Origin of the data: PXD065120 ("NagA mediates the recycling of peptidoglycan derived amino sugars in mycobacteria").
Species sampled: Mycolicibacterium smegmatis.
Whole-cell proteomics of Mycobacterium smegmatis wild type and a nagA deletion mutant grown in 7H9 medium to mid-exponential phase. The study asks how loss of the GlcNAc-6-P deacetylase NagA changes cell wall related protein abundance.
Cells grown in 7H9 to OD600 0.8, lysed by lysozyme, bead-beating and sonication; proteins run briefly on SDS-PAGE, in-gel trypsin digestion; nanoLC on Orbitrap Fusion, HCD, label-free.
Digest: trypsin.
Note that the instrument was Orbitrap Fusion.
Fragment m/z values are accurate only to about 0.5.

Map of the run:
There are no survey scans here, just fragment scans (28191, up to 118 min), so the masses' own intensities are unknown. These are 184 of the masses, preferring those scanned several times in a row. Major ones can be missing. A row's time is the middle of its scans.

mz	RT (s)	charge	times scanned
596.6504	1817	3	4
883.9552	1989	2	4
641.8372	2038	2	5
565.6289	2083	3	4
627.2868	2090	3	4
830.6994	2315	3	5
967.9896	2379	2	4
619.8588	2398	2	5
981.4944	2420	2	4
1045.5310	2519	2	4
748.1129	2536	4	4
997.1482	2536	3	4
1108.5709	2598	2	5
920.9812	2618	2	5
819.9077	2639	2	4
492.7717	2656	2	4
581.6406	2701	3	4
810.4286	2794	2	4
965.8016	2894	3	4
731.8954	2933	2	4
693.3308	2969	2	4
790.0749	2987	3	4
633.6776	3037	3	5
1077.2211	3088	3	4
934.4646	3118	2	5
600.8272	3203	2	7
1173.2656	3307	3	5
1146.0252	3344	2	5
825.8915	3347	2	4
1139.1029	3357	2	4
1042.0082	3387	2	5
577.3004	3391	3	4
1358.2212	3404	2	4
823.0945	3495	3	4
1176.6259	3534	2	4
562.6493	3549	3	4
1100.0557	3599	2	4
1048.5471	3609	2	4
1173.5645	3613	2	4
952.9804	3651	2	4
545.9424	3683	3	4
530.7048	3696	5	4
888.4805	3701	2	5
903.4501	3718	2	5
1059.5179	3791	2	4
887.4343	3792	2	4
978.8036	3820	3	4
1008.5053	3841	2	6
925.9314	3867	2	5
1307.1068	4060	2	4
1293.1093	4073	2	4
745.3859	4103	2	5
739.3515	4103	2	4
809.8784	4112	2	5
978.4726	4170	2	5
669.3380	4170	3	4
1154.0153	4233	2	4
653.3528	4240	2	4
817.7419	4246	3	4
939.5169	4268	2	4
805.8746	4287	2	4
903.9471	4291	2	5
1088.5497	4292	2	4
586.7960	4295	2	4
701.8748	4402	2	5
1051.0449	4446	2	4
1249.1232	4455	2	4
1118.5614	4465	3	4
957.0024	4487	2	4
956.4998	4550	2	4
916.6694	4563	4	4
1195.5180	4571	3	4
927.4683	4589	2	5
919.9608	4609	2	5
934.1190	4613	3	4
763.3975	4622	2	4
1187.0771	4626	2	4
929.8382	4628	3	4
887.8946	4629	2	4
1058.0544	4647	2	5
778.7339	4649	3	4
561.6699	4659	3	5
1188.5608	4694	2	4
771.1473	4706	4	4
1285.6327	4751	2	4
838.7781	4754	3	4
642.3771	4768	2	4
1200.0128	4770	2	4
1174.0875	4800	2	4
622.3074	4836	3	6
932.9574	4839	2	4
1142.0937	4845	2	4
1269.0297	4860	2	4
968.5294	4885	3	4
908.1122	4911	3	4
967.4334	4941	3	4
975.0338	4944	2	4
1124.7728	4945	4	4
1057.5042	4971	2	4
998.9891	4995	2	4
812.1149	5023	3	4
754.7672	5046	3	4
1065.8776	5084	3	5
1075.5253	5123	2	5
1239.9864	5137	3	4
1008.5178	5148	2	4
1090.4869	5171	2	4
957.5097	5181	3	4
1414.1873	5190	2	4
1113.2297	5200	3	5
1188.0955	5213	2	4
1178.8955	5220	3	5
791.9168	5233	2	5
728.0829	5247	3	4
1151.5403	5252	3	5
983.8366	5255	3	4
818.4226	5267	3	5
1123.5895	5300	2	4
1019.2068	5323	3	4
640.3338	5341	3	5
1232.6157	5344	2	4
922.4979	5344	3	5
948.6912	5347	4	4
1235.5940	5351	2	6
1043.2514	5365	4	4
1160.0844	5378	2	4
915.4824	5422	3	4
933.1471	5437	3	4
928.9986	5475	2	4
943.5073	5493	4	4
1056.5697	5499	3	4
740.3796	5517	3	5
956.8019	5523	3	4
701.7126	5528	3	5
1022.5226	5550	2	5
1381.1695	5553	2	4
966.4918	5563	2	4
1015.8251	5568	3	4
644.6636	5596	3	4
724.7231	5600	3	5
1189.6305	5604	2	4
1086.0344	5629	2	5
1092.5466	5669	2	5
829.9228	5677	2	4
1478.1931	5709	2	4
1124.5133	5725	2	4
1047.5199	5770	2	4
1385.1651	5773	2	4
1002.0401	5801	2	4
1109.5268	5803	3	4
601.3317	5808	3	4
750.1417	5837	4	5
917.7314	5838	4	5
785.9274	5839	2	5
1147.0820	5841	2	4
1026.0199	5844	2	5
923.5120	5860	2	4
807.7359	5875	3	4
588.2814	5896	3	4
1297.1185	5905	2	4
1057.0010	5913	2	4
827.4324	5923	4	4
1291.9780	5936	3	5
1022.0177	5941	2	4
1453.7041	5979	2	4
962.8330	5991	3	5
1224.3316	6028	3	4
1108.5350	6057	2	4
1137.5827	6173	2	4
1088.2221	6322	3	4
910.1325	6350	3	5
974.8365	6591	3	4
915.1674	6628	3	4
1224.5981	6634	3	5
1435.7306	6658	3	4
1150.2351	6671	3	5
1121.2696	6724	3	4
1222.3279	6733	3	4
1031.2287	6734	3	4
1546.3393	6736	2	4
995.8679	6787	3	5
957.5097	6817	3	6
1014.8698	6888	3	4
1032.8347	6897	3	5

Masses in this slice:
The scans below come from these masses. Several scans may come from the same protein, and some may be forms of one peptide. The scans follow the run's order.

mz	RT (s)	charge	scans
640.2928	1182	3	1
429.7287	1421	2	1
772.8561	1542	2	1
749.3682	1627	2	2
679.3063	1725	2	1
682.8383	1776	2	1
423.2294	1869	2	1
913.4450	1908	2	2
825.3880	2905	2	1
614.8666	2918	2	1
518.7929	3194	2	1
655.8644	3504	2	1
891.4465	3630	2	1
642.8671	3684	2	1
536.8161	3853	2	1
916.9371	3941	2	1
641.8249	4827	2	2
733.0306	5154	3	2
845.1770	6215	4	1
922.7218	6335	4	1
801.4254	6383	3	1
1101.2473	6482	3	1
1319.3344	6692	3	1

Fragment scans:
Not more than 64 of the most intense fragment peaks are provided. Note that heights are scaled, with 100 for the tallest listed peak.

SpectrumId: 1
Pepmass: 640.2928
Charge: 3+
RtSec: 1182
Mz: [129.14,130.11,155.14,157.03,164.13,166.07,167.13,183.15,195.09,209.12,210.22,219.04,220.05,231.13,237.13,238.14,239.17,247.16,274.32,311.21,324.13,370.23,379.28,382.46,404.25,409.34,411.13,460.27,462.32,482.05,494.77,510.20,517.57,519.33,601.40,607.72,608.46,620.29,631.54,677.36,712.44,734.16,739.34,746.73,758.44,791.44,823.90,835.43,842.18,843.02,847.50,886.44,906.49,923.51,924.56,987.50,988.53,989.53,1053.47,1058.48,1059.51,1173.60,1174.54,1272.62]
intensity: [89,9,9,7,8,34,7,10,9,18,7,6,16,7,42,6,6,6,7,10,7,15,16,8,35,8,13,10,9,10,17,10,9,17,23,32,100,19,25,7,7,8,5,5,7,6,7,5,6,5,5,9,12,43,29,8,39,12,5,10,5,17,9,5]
Best hit: VHTDGHVDATEHTDAGTR
Confidence in the match: almost certain
Fragment assignments: y1-H2O = 157.03, a2 = 209.12, b2-H2O = 219.04, b2 = 237.13, y7^2 = 379.28, y4 = 404.25, b5 = 510.20, b10^2 = 517.57, y5 = 519.33, y17^3 = 607.72, y6 = 620.29, y14^2 = 734.16, y7-H2O = 739.34, b14^2 = 758.44, y15^2 = 791.44, y16^2 = 842.18, y8 = 886.44, y9 = 987.50, y10 = 1058.48, y10 isotope = 1059.51, y11 = 1173.60, y11 isotope = 1174.54, y12 = 1272.62

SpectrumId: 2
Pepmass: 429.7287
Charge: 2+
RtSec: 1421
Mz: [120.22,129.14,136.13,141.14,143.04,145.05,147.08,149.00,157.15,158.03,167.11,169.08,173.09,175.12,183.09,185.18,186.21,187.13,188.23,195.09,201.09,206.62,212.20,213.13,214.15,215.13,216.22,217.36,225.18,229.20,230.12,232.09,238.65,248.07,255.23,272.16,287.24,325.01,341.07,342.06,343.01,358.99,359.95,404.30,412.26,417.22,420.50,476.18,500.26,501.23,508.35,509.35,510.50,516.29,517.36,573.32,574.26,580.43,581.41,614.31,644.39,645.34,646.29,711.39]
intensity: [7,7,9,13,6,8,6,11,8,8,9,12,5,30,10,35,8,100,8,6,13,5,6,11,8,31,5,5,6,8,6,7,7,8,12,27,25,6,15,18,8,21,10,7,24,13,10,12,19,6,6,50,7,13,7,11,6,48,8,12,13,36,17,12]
Best hit: TLAPPM[Oxidation]GR
Confidence in the match: almost certain
Fragment assignments: y1-H2O = 157.15, y1 = 175.12, a2 = 187.13, b2 = 215.13, y2 = 232.09, y4^2 = 238.65, y5^2 = 287.24, y4 = 476.18, y5 = 573.32, y6 = 644.39

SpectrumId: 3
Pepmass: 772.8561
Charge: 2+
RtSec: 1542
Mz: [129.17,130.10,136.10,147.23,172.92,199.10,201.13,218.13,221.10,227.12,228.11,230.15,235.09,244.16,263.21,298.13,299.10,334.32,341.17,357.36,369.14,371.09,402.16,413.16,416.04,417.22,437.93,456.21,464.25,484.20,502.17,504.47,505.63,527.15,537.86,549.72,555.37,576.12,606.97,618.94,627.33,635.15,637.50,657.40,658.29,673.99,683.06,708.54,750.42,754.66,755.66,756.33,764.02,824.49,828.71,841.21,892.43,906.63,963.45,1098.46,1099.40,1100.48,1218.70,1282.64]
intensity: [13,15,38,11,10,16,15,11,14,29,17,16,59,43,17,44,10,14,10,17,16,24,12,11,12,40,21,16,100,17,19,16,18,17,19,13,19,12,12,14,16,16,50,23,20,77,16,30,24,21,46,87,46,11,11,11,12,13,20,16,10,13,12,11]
Best hit: YVATM[Oxidation]AQQGDPGYK
Confidence in the match: almost certain
Fragment assignments: y1-H2O = 129.17, y1-NH3 = 130.10, y1 = 147.23, a2 = 235.09, b2 = 263.21, b3 = 334.32, b4-H2O = 417.22, y4 = 464.25, b6-H2O = 635.15, precursor-H2O^2 = 764.02, y8 = 892.43, y9 = 963.45, y12 = 1282.64

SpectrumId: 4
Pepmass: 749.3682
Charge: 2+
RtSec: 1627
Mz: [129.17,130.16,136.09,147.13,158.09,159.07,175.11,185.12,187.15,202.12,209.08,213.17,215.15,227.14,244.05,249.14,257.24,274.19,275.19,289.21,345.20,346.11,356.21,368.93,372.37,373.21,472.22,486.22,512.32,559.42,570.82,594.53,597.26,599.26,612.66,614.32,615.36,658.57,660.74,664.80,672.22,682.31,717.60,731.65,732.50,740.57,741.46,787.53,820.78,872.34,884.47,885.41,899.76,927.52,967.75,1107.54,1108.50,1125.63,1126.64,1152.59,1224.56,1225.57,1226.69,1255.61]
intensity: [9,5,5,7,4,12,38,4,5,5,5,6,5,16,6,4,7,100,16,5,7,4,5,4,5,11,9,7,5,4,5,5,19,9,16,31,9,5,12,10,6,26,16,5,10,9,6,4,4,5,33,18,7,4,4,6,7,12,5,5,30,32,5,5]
Best hit: SREPELGDQPDVR
Confidence in the match: almost certain
Fragment assignments: y1-NH3 = 158.09, y1 = 175.11, b2-NH3 = 227.14, b2 = 244.05, y2-NH3 = 257.24, y2 = 274.19, a3 = 345.20, b3-NH3 = 356.21, b3 = 373.21, y4 = 486.22, y5-NH3 = 597.26, b5 = 599.26, y5 = 614.32, y5 isotope = 615.36, precursor-H2O^2 = 740.57, b8 = 884.47, b8 isotope = 885.41, y10-H2O = 1107.54, y10-NH3 = 1108.50, y10 = 1125.63, y10 isotope = 1126.64, b11 = 1224.56

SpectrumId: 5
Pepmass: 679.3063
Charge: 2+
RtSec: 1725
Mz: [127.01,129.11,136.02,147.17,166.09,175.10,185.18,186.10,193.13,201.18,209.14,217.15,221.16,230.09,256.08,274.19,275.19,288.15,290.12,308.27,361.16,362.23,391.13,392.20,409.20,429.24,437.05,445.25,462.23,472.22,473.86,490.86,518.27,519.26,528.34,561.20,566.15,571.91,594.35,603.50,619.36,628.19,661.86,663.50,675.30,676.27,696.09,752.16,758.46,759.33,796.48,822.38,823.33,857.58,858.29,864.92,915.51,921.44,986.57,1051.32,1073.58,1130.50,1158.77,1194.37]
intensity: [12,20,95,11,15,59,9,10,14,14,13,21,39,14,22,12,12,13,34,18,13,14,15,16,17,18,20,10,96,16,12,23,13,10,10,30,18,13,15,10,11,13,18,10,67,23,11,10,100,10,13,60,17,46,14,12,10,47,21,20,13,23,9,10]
Best hit: YGSEVM[Oxidation]NVTADR
Confidence in the match: almost certain
Fragment assignments: y1 = 175.10, a2 = 193.13, b2 = 221.16, y2 = 290.12, y3 = 361.16, a4 = 409.20, b4 = 437.05, y4 = 462.23, b5-H2O = 518.27, y5 = 561.20, y6 = 675.30, y6 isotope = 676.27, y7 = 822.38, y7 isotope = 823.33, y8 = 921.44

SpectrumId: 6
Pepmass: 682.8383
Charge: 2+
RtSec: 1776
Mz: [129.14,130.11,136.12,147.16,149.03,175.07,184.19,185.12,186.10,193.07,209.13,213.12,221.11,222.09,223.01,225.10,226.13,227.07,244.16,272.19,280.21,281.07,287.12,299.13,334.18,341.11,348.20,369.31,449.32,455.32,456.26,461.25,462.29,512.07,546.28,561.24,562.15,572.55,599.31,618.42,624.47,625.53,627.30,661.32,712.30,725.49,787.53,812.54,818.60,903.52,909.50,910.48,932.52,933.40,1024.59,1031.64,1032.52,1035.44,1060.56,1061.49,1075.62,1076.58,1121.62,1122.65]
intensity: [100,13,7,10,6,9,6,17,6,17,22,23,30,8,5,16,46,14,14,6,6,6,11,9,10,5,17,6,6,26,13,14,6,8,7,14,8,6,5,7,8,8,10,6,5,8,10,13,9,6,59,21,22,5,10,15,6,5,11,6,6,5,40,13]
Best hit: DKPDPSTYIGSGK
Confidence in the match: almost certain
Fragment assignments: y1-H2O = 129.14, Imm-Y = 136.12, y1 = 147.16, b2-H2O = 226.13, b2 = 244.16, b3 = 341.11, y4 = 348.20, y9^2 = 455.32, b4 = 456.26, y5 = 461.25, y11^2 = 561.24, y6 = 624.47, y12^2 = 625.53, y7 = 725.49, y8 = 812.54, y9 = 909.50, y9 isotope = 910.48, y10 = 1024.59, y11 = 1121.62, y11 isotope = 1122.65

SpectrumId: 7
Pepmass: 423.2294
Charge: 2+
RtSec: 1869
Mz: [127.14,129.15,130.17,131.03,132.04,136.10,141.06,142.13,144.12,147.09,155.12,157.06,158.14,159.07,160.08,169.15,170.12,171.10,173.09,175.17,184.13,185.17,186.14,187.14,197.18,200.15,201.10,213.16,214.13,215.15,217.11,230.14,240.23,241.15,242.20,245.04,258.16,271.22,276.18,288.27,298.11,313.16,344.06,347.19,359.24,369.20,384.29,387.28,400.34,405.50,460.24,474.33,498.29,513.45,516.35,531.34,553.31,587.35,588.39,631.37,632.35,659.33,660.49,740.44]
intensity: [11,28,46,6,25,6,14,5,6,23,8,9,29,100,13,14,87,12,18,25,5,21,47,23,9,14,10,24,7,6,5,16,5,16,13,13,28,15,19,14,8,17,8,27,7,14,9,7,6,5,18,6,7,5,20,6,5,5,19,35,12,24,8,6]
Best hit: WAGALAEK
Confidence in the match: almost certain
Fragment assignments: y1-H2O = 129.15, y1 = 147.09, a2 = 230.14, b2-H2O = 240.23, b2 = 258.16, y2 = 276.18, b3-NH3 = 298.11, y3 = 347.19, y4 = 460.24, y5 = 531.34, b6-NH3 = 553.31, y6 = 588.39, y7 = 659.33, y7 isotope = 660.49

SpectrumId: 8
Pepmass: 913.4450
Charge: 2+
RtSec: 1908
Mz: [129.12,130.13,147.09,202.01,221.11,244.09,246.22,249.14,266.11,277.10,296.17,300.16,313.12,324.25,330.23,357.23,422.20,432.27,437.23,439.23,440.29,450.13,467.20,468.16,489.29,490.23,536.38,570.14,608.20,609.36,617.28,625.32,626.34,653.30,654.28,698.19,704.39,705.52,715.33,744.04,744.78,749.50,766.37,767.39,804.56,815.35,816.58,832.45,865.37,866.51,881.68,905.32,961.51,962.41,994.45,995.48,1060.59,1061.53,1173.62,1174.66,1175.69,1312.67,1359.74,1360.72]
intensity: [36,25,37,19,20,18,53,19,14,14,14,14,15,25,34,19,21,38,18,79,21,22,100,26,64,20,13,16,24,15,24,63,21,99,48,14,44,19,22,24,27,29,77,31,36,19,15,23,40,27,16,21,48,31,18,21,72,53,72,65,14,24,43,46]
Best hit: SNQHWIVEQSQGGEVK
Confidence in the match: almost certain
Fragment assignments: y1-H2O = 129.12, y1 = 147.09, b2 = 202.01, y2 = 246.22, b3-NH3 = 313.12, b3 = 330.23, y3-H2O = 357.23, y4 = 432.27, a4 = 439.23, b4-NH3 = 450.13, b4 = 467.20, b4 isotope = 468.16, y5 = 489.29, y5 isotope = 490.23, y6 = 617.28, a5 = 625.32, b5 = 653.30, b5 isotope = 654.28, y7 = 704.39, y7 isotope = 705.52, b6 = 766.37, b6 isotope = 767.39, y8-NH3 = 815.35, y8 = 832.45, b7 = 865.37, b7 isotope = 866.51, y9 = 961.51, y9 isotope = 962.41, b8 = 994.45, y10 = 1060.59, y10 isotope = 1061.53, y11 = 1173.62, y11 isotope = 1174.66, y12 = 1359.74

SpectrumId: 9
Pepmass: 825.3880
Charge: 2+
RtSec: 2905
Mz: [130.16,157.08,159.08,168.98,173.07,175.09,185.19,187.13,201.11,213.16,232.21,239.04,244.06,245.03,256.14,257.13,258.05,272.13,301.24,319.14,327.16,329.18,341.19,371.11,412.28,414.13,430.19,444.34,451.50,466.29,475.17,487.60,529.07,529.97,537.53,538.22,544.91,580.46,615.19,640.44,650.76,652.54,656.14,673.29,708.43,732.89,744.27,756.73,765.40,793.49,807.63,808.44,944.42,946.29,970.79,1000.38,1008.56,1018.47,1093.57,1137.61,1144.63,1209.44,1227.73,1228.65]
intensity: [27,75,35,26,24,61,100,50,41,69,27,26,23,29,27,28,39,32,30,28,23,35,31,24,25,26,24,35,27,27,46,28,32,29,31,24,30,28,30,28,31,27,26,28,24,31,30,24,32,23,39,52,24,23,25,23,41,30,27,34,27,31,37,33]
Best hit: ALADAAETVM[Oxidation]ADGVGDK
Confidence in the match: almost certain
Fragment assignments: y1-NH3 = 130.16, a2 = 157.08, b2 = 185.19, b3 = 256.14, y3 = 319.14, y13^2 = 640.44, y8 = 808.44, y10 = 1008.56, y11 = 1137.61

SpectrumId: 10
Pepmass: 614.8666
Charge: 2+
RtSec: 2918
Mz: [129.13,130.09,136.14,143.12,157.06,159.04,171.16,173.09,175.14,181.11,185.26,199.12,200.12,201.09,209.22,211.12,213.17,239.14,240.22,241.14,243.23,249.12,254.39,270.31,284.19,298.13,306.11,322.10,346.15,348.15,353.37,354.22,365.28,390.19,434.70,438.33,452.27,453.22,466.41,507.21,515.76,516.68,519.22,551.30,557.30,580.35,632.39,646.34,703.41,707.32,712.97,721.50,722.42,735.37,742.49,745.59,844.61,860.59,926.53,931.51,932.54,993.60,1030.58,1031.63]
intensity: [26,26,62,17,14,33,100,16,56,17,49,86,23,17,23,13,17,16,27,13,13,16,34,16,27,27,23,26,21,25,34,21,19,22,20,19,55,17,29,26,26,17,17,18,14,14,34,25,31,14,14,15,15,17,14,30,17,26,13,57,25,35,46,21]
Best hit: VVVADLLESKR
Confidence in the match: almost certain
Fragment assignments: y1-H2O = 157.06, a2 = 171.16, y1 = 175.14, b2-H2O = 181.11, b2 = 199.12, a3 = 270.31, b3 = 298.13, y3 = 390.19, y8^2 or b5-H2O = 466.41, y9^2 = 515.76, y4 = 519.22, y5 = 632.39, y6 = 745.59, y7 = 860.59, b9 = 926.53, y8 = 931.51, y8 isotope = 932.54, y9 = 1030.58, y9 isotope = 1031.63

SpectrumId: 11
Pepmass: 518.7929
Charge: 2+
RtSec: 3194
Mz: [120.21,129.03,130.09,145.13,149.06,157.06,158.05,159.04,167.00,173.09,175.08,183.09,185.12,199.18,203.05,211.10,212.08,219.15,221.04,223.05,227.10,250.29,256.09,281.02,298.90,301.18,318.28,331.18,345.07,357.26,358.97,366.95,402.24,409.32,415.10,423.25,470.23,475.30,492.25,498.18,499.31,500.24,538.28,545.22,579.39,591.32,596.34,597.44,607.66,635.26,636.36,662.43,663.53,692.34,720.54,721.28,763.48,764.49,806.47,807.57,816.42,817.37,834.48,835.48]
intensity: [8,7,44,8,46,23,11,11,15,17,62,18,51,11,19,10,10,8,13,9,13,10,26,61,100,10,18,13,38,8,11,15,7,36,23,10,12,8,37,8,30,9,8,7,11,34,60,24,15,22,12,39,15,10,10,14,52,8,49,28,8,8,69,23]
Best hit: TTATAVFGLR
Confidence in the match: almost certain
Fragment assignments: Imm-F = 120.21, y1-H2O = 157.06, y1 or a2 = 175.08, b2-H2O = 185.12, b2 = 203.05, b3-H2O = 256.09, y3 = 345.07, b4-H2O = 357.26, y4 = 492.25, b6 = 545.22, y5 = 591.32, y6 = 662.43, y6 isotope = 663.53, b7 = 692.34, y7 = 763.48, y7 isotope = 764.49, y8-H2O = 816.42, y8 = 834.48, y8 isotope = 835.48

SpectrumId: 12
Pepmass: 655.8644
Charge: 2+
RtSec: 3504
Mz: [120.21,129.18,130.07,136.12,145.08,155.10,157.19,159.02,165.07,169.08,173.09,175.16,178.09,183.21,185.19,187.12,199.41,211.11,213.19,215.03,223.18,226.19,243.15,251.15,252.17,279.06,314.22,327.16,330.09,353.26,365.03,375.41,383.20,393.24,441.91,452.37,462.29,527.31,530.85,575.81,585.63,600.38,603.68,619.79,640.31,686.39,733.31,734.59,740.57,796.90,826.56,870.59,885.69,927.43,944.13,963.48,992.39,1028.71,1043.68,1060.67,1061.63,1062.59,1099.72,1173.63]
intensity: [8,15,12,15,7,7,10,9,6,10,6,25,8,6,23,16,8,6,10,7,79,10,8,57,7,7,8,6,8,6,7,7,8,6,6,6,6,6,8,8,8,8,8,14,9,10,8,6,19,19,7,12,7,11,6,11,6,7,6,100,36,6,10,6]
Best hit: HLPTQLVEAFR
Confidence in the match: almost certain
Fragment assignments: Imm-F = 120.21, y1-H2O = 157.19, y1 = 175.16, a2 = 223.18, b2 = 251.15, b3-H2O = 330.09, y3 = 393.24, y9^2 = 530.85, y6 = 734.59, y8 = 963.48, y9-NH3 = 1043.68, y9 = 1060.67, y9 isotope = 1061.63, y10 = 1173.63

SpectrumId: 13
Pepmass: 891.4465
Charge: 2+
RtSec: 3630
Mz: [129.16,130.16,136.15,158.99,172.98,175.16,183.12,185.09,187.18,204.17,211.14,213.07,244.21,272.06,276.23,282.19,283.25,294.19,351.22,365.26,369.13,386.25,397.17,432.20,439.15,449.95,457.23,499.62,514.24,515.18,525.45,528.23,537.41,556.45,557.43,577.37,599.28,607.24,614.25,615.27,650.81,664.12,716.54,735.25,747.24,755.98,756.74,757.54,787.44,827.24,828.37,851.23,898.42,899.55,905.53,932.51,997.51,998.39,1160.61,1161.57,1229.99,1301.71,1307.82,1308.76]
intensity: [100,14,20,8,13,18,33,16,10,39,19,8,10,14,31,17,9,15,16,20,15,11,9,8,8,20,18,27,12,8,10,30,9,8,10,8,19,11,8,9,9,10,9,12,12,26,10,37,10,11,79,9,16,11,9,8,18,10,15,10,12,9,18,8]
Best hit: DGVPLATSHQYVYFKG
Confidence in the match: almost certain
Fragment assignments: Imm-Y = 136.15, b2 = 172.98, y2-NH3 = 187.18, y2 = 204.17, a3 = 244.21, b3 = 272.06, y3 or b4-H2O = 351.22, b4 = 369.13, y4 = 514.24, a6 = 525.45, y10^2 = 615.27, y11^2 = 650.81, b13^2 = 716.54, y13^2 = 755.98

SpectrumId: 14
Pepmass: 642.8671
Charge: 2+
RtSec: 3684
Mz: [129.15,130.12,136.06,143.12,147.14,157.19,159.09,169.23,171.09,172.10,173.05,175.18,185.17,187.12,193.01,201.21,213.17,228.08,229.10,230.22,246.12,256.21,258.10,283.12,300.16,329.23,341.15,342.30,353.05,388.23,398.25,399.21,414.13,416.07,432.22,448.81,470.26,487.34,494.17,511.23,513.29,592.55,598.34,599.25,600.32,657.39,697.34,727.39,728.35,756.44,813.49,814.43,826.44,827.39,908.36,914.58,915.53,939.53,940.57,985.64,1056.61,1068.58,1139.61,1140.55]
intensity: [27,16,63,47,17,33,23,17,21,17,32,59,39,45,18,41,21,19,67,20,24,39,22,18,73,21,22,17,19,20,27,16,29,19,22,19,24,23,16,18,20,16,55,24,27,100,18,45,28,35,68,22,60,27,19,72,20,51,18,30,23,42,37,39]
Best hit: IDAATGVGLAQLR
Confidence in the match: almost certain
Fragment assignments: y1-H2O = 157.19, y1 = 175.18, a2 = 201.21, b2 = 229.10, b3 = 300.16, y6^2 = 329.23, y3-H2O = 398.25, y4-NH3 = 470.26, y4 = 487.34, b6-H2O = 511.23, y5 = 600.32, y6 = 657.39, y7 = 756.44, y8 = 813.49, y8 isotope = 814.43, y9 = 914.58, y9 isotope = 915.53, y10 = 985.64, y11 = 1056.61

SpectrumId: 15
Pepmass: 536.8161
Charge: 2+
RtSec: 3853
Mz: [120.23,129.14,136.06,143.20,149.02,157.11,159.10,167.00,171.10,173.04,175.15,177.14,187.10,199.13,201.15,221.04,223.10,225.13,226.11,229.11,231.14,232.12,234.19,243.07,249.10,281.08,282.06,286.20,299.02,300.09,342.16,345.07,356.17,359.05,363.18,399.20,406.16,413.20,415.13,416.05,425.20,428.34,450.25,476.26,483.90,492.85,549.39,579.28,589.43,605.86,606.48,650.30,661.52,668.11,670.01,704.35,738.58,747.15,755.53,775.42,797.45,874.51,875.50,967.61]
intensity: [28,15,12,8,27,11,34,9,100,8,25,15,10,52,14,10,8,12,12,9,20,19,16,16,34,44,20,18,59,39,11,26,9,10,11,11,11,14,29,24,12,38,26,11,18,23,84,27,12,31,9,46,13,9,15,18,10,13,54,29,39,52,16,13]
Compared with scan 10, this peptide measures about 156.10 Da lighter. The peaks in common include that scan's b2. Shifted by that mass: scan 10's y3 to 234.19 (y2 here), y4 to 363.18 (y3 here), y5 to 476.26 (y4 here), y6 to 589.43 (y5 here), y7 to 704.35 (y6 here).
Best hit: VVVADLLESK
Confidence in the match: almost certain
Fragment assignments: y1-H2O = 129.14, a2 = 171.10, b2 = 199.13, y2 = 234.19, y3 = 363.18, y4 = 476.26, b6-H2O = 579.28, y5 = 589.43, y6 = 704.35, y7 = 775.42, y8 = 874.51, y8 isotope = 875.50

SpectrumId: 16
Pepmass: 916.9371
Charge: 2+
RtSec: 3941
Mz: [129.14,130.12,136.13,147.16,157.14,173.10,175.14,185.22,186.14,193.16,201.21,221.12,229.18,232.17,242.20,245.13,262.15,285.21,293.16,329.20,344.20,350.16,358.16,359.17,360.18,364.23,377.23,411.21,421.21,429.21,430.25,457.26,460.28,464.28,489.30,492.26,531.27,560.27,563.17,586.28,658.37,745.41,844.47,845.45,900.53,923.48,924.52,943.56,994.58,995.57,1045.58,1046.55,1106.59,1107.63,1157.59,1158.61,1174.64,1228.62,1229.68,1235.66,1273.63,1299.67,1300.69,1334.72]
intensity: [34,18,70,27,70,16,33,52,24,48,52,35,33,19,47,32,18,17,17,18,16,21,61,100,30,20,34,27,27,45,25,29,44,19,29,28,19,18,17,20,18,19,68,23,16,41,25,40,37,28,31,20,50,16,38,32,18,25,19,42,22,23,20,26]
Best hit: AIGYEAAYAGTSFATPDK
Confidence in the match: almost certain
Fragment assignments: y1-H2O = 129.14, Imm-Y = 136.13, y1 = 147.16, a2 = 157.14, b2 = 185.22, b3 = 242.20, y2-NH3 = 245.13, y2 = 262.15, y3 = 359.17, y3 isotope = 360.18, a4 = 377.23, y4 = 460.28, y5 = 531.27, b7-H2O = 658.37, y9 = 923.48, y9 isotope = 924.52, y10 = 994.58, y10 isotope = 995.57, y11 = 1157.59, y11 isotope = 1158.61, y12 = 1228.62, y12 isotope = 1229.68, y13 = 1299.67, y13 isotope = 1300.69

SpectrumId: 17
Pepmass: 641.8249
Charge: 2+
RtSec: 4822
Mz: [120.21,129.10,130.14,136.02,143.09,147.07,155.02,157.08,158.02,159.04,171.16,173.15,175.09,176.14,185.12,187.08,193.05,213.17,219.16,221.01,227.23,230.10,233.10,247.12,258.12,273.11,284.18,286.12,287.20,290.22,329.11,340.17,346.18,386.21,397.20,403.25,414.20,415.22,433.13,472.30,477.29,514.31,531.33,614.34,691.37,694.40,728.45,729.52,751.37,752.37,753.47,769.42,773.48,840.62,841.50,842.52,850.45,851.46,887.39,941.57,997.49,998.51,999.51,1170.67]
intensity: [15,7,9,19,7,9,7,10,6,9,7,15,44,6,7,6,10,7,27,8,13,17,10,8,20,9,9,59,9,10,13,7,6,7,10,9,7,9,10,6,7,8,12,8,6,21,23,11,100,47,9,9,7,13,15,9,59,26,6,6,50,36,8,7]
Best hit: DGIFVGYQLDR
Confidence in the match: almost certain
Fragment assignments: Imm-F = 120.21, Imm-Y = 136.02, b2-H2O = 155.02, y1-H2O = 157.08, b2 = 173.15, y1 = 175.09, a3 = 258.12, y2-NH3 = 273.11, b3 = 286.12, y2 = 290.22, y3-NH3 = 386.21, y3 = 403.25, b4-H2O = 415.22, b4 = 433.13, y4 = 531.33, y5 = 694.40, y6 = 751.37, y7 = 850.45, y7 isotope = 851.46, y8 = 997.49, y8 isotope = 998.51

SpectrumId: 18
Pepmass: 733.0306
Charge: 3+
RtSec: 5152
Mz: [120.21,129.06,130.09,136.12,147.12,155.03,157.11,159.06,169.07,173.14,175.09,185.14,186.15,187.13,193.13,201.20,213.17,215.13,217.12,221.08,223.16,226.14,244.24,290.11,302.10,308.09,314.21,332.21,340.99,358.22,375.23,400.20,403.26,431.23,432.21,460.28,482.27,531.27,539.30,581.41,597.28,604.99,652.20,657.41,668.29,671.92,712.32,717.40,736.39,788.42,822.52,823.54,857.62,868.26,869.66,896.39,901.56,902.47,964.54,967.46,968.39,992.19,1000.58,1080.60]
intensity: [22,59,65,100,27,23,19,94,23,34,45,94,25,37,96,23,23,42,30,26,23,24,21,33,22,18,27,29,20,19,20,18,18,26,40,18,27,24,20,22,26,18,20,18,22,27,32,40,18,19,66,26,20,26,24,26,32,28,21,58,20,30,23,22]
Best hit: VDPFSVSAADKIAALDDYSGR
Confidence in the match: almost certain
Fragment assignments: Imm-F = 120.21, Imm-Y = 136.12, y1-H2O = 157.11, y1 = 175.09, a2 = 187.13, b2 = 215.13, a4 = 431.23, y4 = 482.27, y5 = 597.28, y11^2 = 604.99, y6 = 712.32, y8 = 896.39, y9 = 967.46, y9 isotope = 968.39, y19^2 = 992.19, y10 = 1080.60

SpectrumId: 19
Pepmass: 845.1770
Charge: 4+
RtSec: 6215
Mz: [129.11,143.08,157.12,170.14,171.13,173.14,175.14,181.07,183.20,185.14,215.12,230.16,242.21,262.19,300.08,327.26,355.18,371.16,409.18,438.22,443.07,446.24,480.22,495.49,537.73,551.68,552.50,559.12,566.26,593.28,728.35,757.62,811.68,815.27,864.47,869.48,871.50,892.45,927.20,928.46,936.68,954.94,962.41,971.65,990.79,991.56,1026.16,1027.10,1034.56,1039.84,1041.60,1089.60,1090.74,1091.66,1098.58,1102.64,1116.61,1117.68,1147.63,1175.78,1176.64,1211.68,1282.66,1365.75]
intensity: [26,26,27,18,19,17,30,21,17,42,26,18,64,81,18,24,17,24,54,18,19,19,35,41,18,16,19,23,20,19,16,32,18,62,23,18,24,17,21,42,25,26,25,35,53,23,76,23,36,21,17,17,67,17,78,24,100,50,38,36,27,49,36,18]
Best hit: GEHLEPGDGPIVVGIDDSPAAEHALAAALELADK
Confidence in the match: about even
Fragment assignments: y1-H2O = 129.11, y2 = 262.19, y4 = 446.24, b10^2 = 495.49, b11^2 = 551.68, b5 = 566.26, a9 = 864.47, b9 = 892.45, y19^2 = 954.94, y21^2 or b32^3 = 1039.84, b11 = 1102.64, b13-H2O = 1282.66

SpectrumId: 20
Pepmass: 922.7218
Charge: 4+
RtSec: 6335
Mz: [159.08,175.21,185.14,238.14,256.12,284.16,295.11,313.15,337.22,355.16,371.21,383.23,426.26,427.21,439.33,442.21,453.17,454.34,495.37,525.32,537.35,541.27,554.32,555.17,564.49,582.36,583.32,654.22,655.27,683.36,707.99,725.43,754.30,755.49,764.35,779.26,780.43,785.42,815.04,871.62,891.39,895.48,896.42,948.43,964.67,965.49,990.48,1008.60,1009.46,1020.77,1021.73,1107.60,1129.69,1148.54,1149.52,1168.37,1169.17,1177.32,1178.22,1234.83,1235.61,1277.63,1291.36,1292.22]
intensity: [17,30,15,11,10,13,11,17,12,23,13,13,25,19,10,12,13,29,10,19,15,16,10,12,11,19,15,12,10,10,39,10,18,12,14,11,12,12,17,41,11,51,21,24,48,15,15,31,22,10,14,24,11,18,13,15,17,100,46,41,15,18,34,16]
Best hit: APSVVAGPTDLVIDPTNLWLTIHESIGHATEYDR
Confidence in the match: almost certain
Fragment assignments: Imm-W = 159.08, y1 = 175.21, b3-H2O = 238.14, b3 = 256.12, b4-H2O = 337.22, b4 = 355.16, a5 = 426.26, y3 = 453.17, b5 = 454.34, b6 = 525.32, a7 or b12^2 = 554.32, b7 or y4 = 582.36, y5 = 683.36, y12^2 = 707.99, y6 = 754.30, y13^2 = 764.35, b9 = 780.43, y20^3 = 785.42, y14^2 = 815.04, y15^2 = 871.62, y7 = 891.39, b10 = 895.48, b10 isotope = 896.42, y8 = 948.43, y16^2 = 964.67, b11-H2O = 990.48, b11 = 1008.60, b11 isotope = 1009.46, b12 = 1107.60, y10 = 1148.54, y10 isotope = 1149.52, y20^2 = 1177.32, y21^2 = 1234.83, y11 = 1277.63, y22^2 = 1291.36

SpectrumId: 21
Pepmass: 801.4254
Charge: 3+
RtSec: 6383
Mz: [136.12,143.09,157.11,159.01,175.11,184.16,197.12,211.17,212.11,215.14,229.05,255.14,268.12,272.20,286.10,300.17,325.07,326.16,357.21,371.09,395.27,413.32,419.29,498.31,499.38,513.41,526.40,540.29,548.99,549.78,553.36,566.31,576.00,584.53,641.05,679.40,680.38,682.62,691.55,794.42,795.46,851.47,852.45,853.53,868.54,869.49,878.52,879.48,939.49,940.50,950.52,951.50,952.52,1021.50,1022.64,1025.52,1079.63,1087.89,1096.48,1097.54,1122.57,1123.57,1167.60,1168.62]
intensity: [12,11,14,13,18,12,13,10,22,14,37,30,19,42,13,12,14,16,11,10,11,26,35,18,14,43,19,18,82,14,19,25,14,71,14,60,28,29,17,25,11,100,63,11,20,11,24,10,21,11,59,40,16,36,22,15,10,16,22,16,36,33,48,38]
Best hit: NNPARPLDFAALTAVGDIFFPR
Confidence in the match: almost certain
Fragment assignments: y1-H2O = 157.11, y1 = 175.11, b2-H2O = 211.17, b2-NH3 = 212.11, b2 = 229.05, y2-NH3 = 255.14, y2 = 272.20, b3 = 326.16, y3 = 419.29, b9^2 = 513.41, b10^2 = 548.99, b5 = 553.36, y4 = 566.31, b11^2 = 584.53, b12^2 = 641.05, y5 = 679.40, y5 isotope = 680.38, b13^2 = 691.55, y6 = 794.42, y6 isotope = 795.46, y7 = 851.47, y7 isotope = 852.45, b8 = 878.52, b8 isotope = 879.48, y8 = 950.52, y8 isotope = 951.50, y9 = 1021.50, y9 isotope = 1022.64, b9 = 1025.52, y20^2 = 1087.89, b10 = 1096.48, b10 isotope = 1097.54, y10 = 1122.57, b11 = 1167.60, b11 isotope = 1168.62

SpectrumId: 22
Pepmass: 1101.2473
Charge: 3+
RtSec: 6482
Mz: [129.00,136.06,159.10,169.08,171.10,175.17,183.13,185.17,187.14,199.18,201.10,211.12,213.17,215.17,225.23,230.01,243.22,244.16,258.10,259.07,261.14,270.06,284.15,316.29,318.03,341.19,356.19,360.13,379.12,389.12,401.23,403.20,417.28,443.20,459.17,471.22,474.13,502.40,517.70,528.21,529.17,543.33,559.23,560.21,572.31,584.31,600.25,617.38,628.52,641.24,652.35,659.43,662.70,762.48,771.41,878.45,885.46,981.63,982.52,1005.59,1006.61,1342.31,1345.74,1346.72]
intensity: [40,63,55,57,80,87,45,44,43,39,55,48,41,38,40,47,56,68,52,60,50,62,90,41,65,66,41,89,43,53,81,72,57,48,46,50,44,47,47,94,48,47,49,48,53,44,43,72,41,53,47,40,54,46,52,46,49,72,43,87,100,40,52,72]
Best hit: STLEEVVDADLLIHVVDGSDVNPLAQINAVR
Confidence in the match: highly likely
Fragment assignments: y1 = 175.17, y4 = 459.17, y5 = 572.31, b6 = 659.43, y7 = 771.41, y9 = 981.63, y9 isotope = 982.52

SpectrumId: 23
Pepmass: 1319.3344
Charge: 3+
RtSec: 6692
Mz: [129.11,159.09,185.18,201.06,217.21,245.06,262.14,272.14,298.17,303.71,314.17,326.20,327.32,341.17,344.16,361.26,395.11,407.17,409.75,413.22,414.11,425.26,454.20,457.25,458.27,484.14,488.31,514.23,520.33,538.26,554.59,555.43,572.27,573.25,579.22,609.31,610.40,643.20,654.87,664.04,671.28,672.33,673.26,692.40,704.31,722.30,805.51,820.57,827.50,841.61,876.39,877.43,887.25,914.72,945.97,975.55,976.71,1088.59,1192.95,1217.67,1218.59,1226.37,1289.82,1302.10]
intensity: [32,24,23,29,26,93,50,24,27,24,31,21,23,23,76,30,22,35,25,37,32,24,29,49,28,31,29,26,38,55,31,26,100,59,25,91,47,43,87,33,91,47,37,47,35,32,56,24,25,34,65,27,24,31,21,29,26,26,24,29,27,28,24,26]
Best hit: SM[Oxidation]SLHVPAETGVTVPFVIDWEGVEAAELVALTETVDK
Confidence in the match: highly likely
Fragment assignments: y1-H2O = 129.11, Imm-W = 159.09, y2 = 262.14, y3 = 361.26, y9^2 = 488.31, b5 = 572.27, y11^2 = 609.31, b13^2 = 664.04, b6 = 671.28, b6 isotope = 672.33, y6 = 692.40, y7 = 805.51, y8 = 876.39, y8 isotope = 877.43, y9 = 975.55, y10 = 1088.59, y11 = 1217.67, y11 isotope = 1218.59

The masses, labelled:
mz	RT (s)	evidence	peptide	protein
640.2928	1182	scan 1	VHTDGHVDATEHTDAGTR	hflX
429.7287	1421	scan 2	TLAPPM[Oxidation]GR	Modulator of DNA gyrase (A0R0P9)
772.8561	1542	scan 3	YVATM[Oxidation]AQQGDPGYK	Saccharopine dehydrogenase (A0R157)
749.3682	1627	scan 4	SREPELGDQPDVR	Saccharopine dehydrogenase (A0R157)
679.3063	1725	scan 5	YGSEVM[Oxidation]NVTADR	Modulator of DNA gyrase (A0R0P9)
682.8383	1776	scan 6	DKPDPSTYIGSGK	hflX
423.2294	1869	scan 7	WAGALAEK	Universal stress protein family protein (A0R478)
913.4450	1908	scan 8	SNQHWIVEQSQGGEVK	Acyl-CoA thioesterase (A0QQ02)
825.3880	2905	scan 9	ALADAAETVM[Oxidation]ADGVGDK	Dibenzothiophene monooxygenase (I7FP17)
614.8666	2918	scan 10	VVVADLLESKR	Oxidoreductase, zinc-binding dehydrogenase family protein (A0QYB8)
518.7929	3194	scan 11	TTATAVFGLR	Acyl-CoA thioesterase (A0QQ02)
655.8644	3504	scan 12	HLPTQLVEAFR	hflX
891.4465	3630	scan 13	DGVPLATSHQYVYFKG	Acyl-CoA thioesterase (A0QQ02)
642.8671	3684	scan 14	IDAATGVGLAQLR	hflX
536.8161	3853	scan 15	VVVADLLESK	Oxidoreductase, zinc-binding dehydrogenase family protein (A0QYB8)
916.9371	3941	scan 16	AIGYEAAYAGTSFATPDK	Modulator of DNA gyrase (A0R0P9)
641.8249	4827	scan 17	DGIFVGYQLDR	Modulator of DNA gyrase (A0R0P9)
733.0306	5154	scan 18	VDPFSVSAADKIAALDDYSGR	Modulator of DNA gyrase (A0R0P9)
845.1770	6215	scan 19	GEHLEPGDGPIVVGIDDSPAAEHALAAALELADK (uncertain)	Universal stress protein family protein (A0R478), if the peptide is right
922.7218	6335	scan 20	APSVVAGPTDLVIDPTNLWLTIHESIGHATEYDR	Modulator of DNA gyrase (A0R0P9)
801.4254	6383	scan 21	NNPARPLDFAALTAVGDIFFPR	Acyl-CoA thioesterase (A0QQ02)
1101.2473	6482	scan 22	STLEEVVDADLLIHVVDGSDVNPLAQINAVR	hflX
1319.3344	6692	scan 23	SM[Oxidation]SLHVPAETGVTVPFVIDWEGVEAAELVALTETVDK	Universal stress protein family protein (A0R478)

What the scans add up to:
- Scans 1, 6, 12, 14 and 22: 5 peptides of GTPase HflX (hflX, A0QVY1). These scans cover residues 90-102, 306-347, 371-383 and 433-450 of its 470 residues.
- Scans 2, 5, 16, 17, 18 and 20: 6 peptides of Modulator of DNA gyrase (MSMEG_4464, A0R0P9). These scans cover residues 129-149, 208-215, 245-296, 302-313 and 339-349 of its 505 residues.
- Scans 3 and 4: 2 peptides of Saccharopine dehydrogenase (MSMEG_4632, A0R157). These scans cover residues 214-226 and 349-362 of its 416 residues.
- Scans 7 and 23: 2 peptides of Universal stress protein family protein (MSMEG_5733, A0R478). These scans cover residues 24-31 and 189-225 of its 292 residues. Scan 19 may belong here too.
- Scans 8, 11, 13 and 21: 4 peptides of Acyl-CoA thioesterase (MSMEG_0580, A0QQ02). These scans cover residues 83-108, 169-190 and 249-264 of its 264 residues.
- Scans 10 and 15: 2 peptides of Oxidoreductase, zinc-binding dehydrogenase family protein (MSMEG_3603, A0QYB8). These scans cover residues 196-206 of its 348 residues.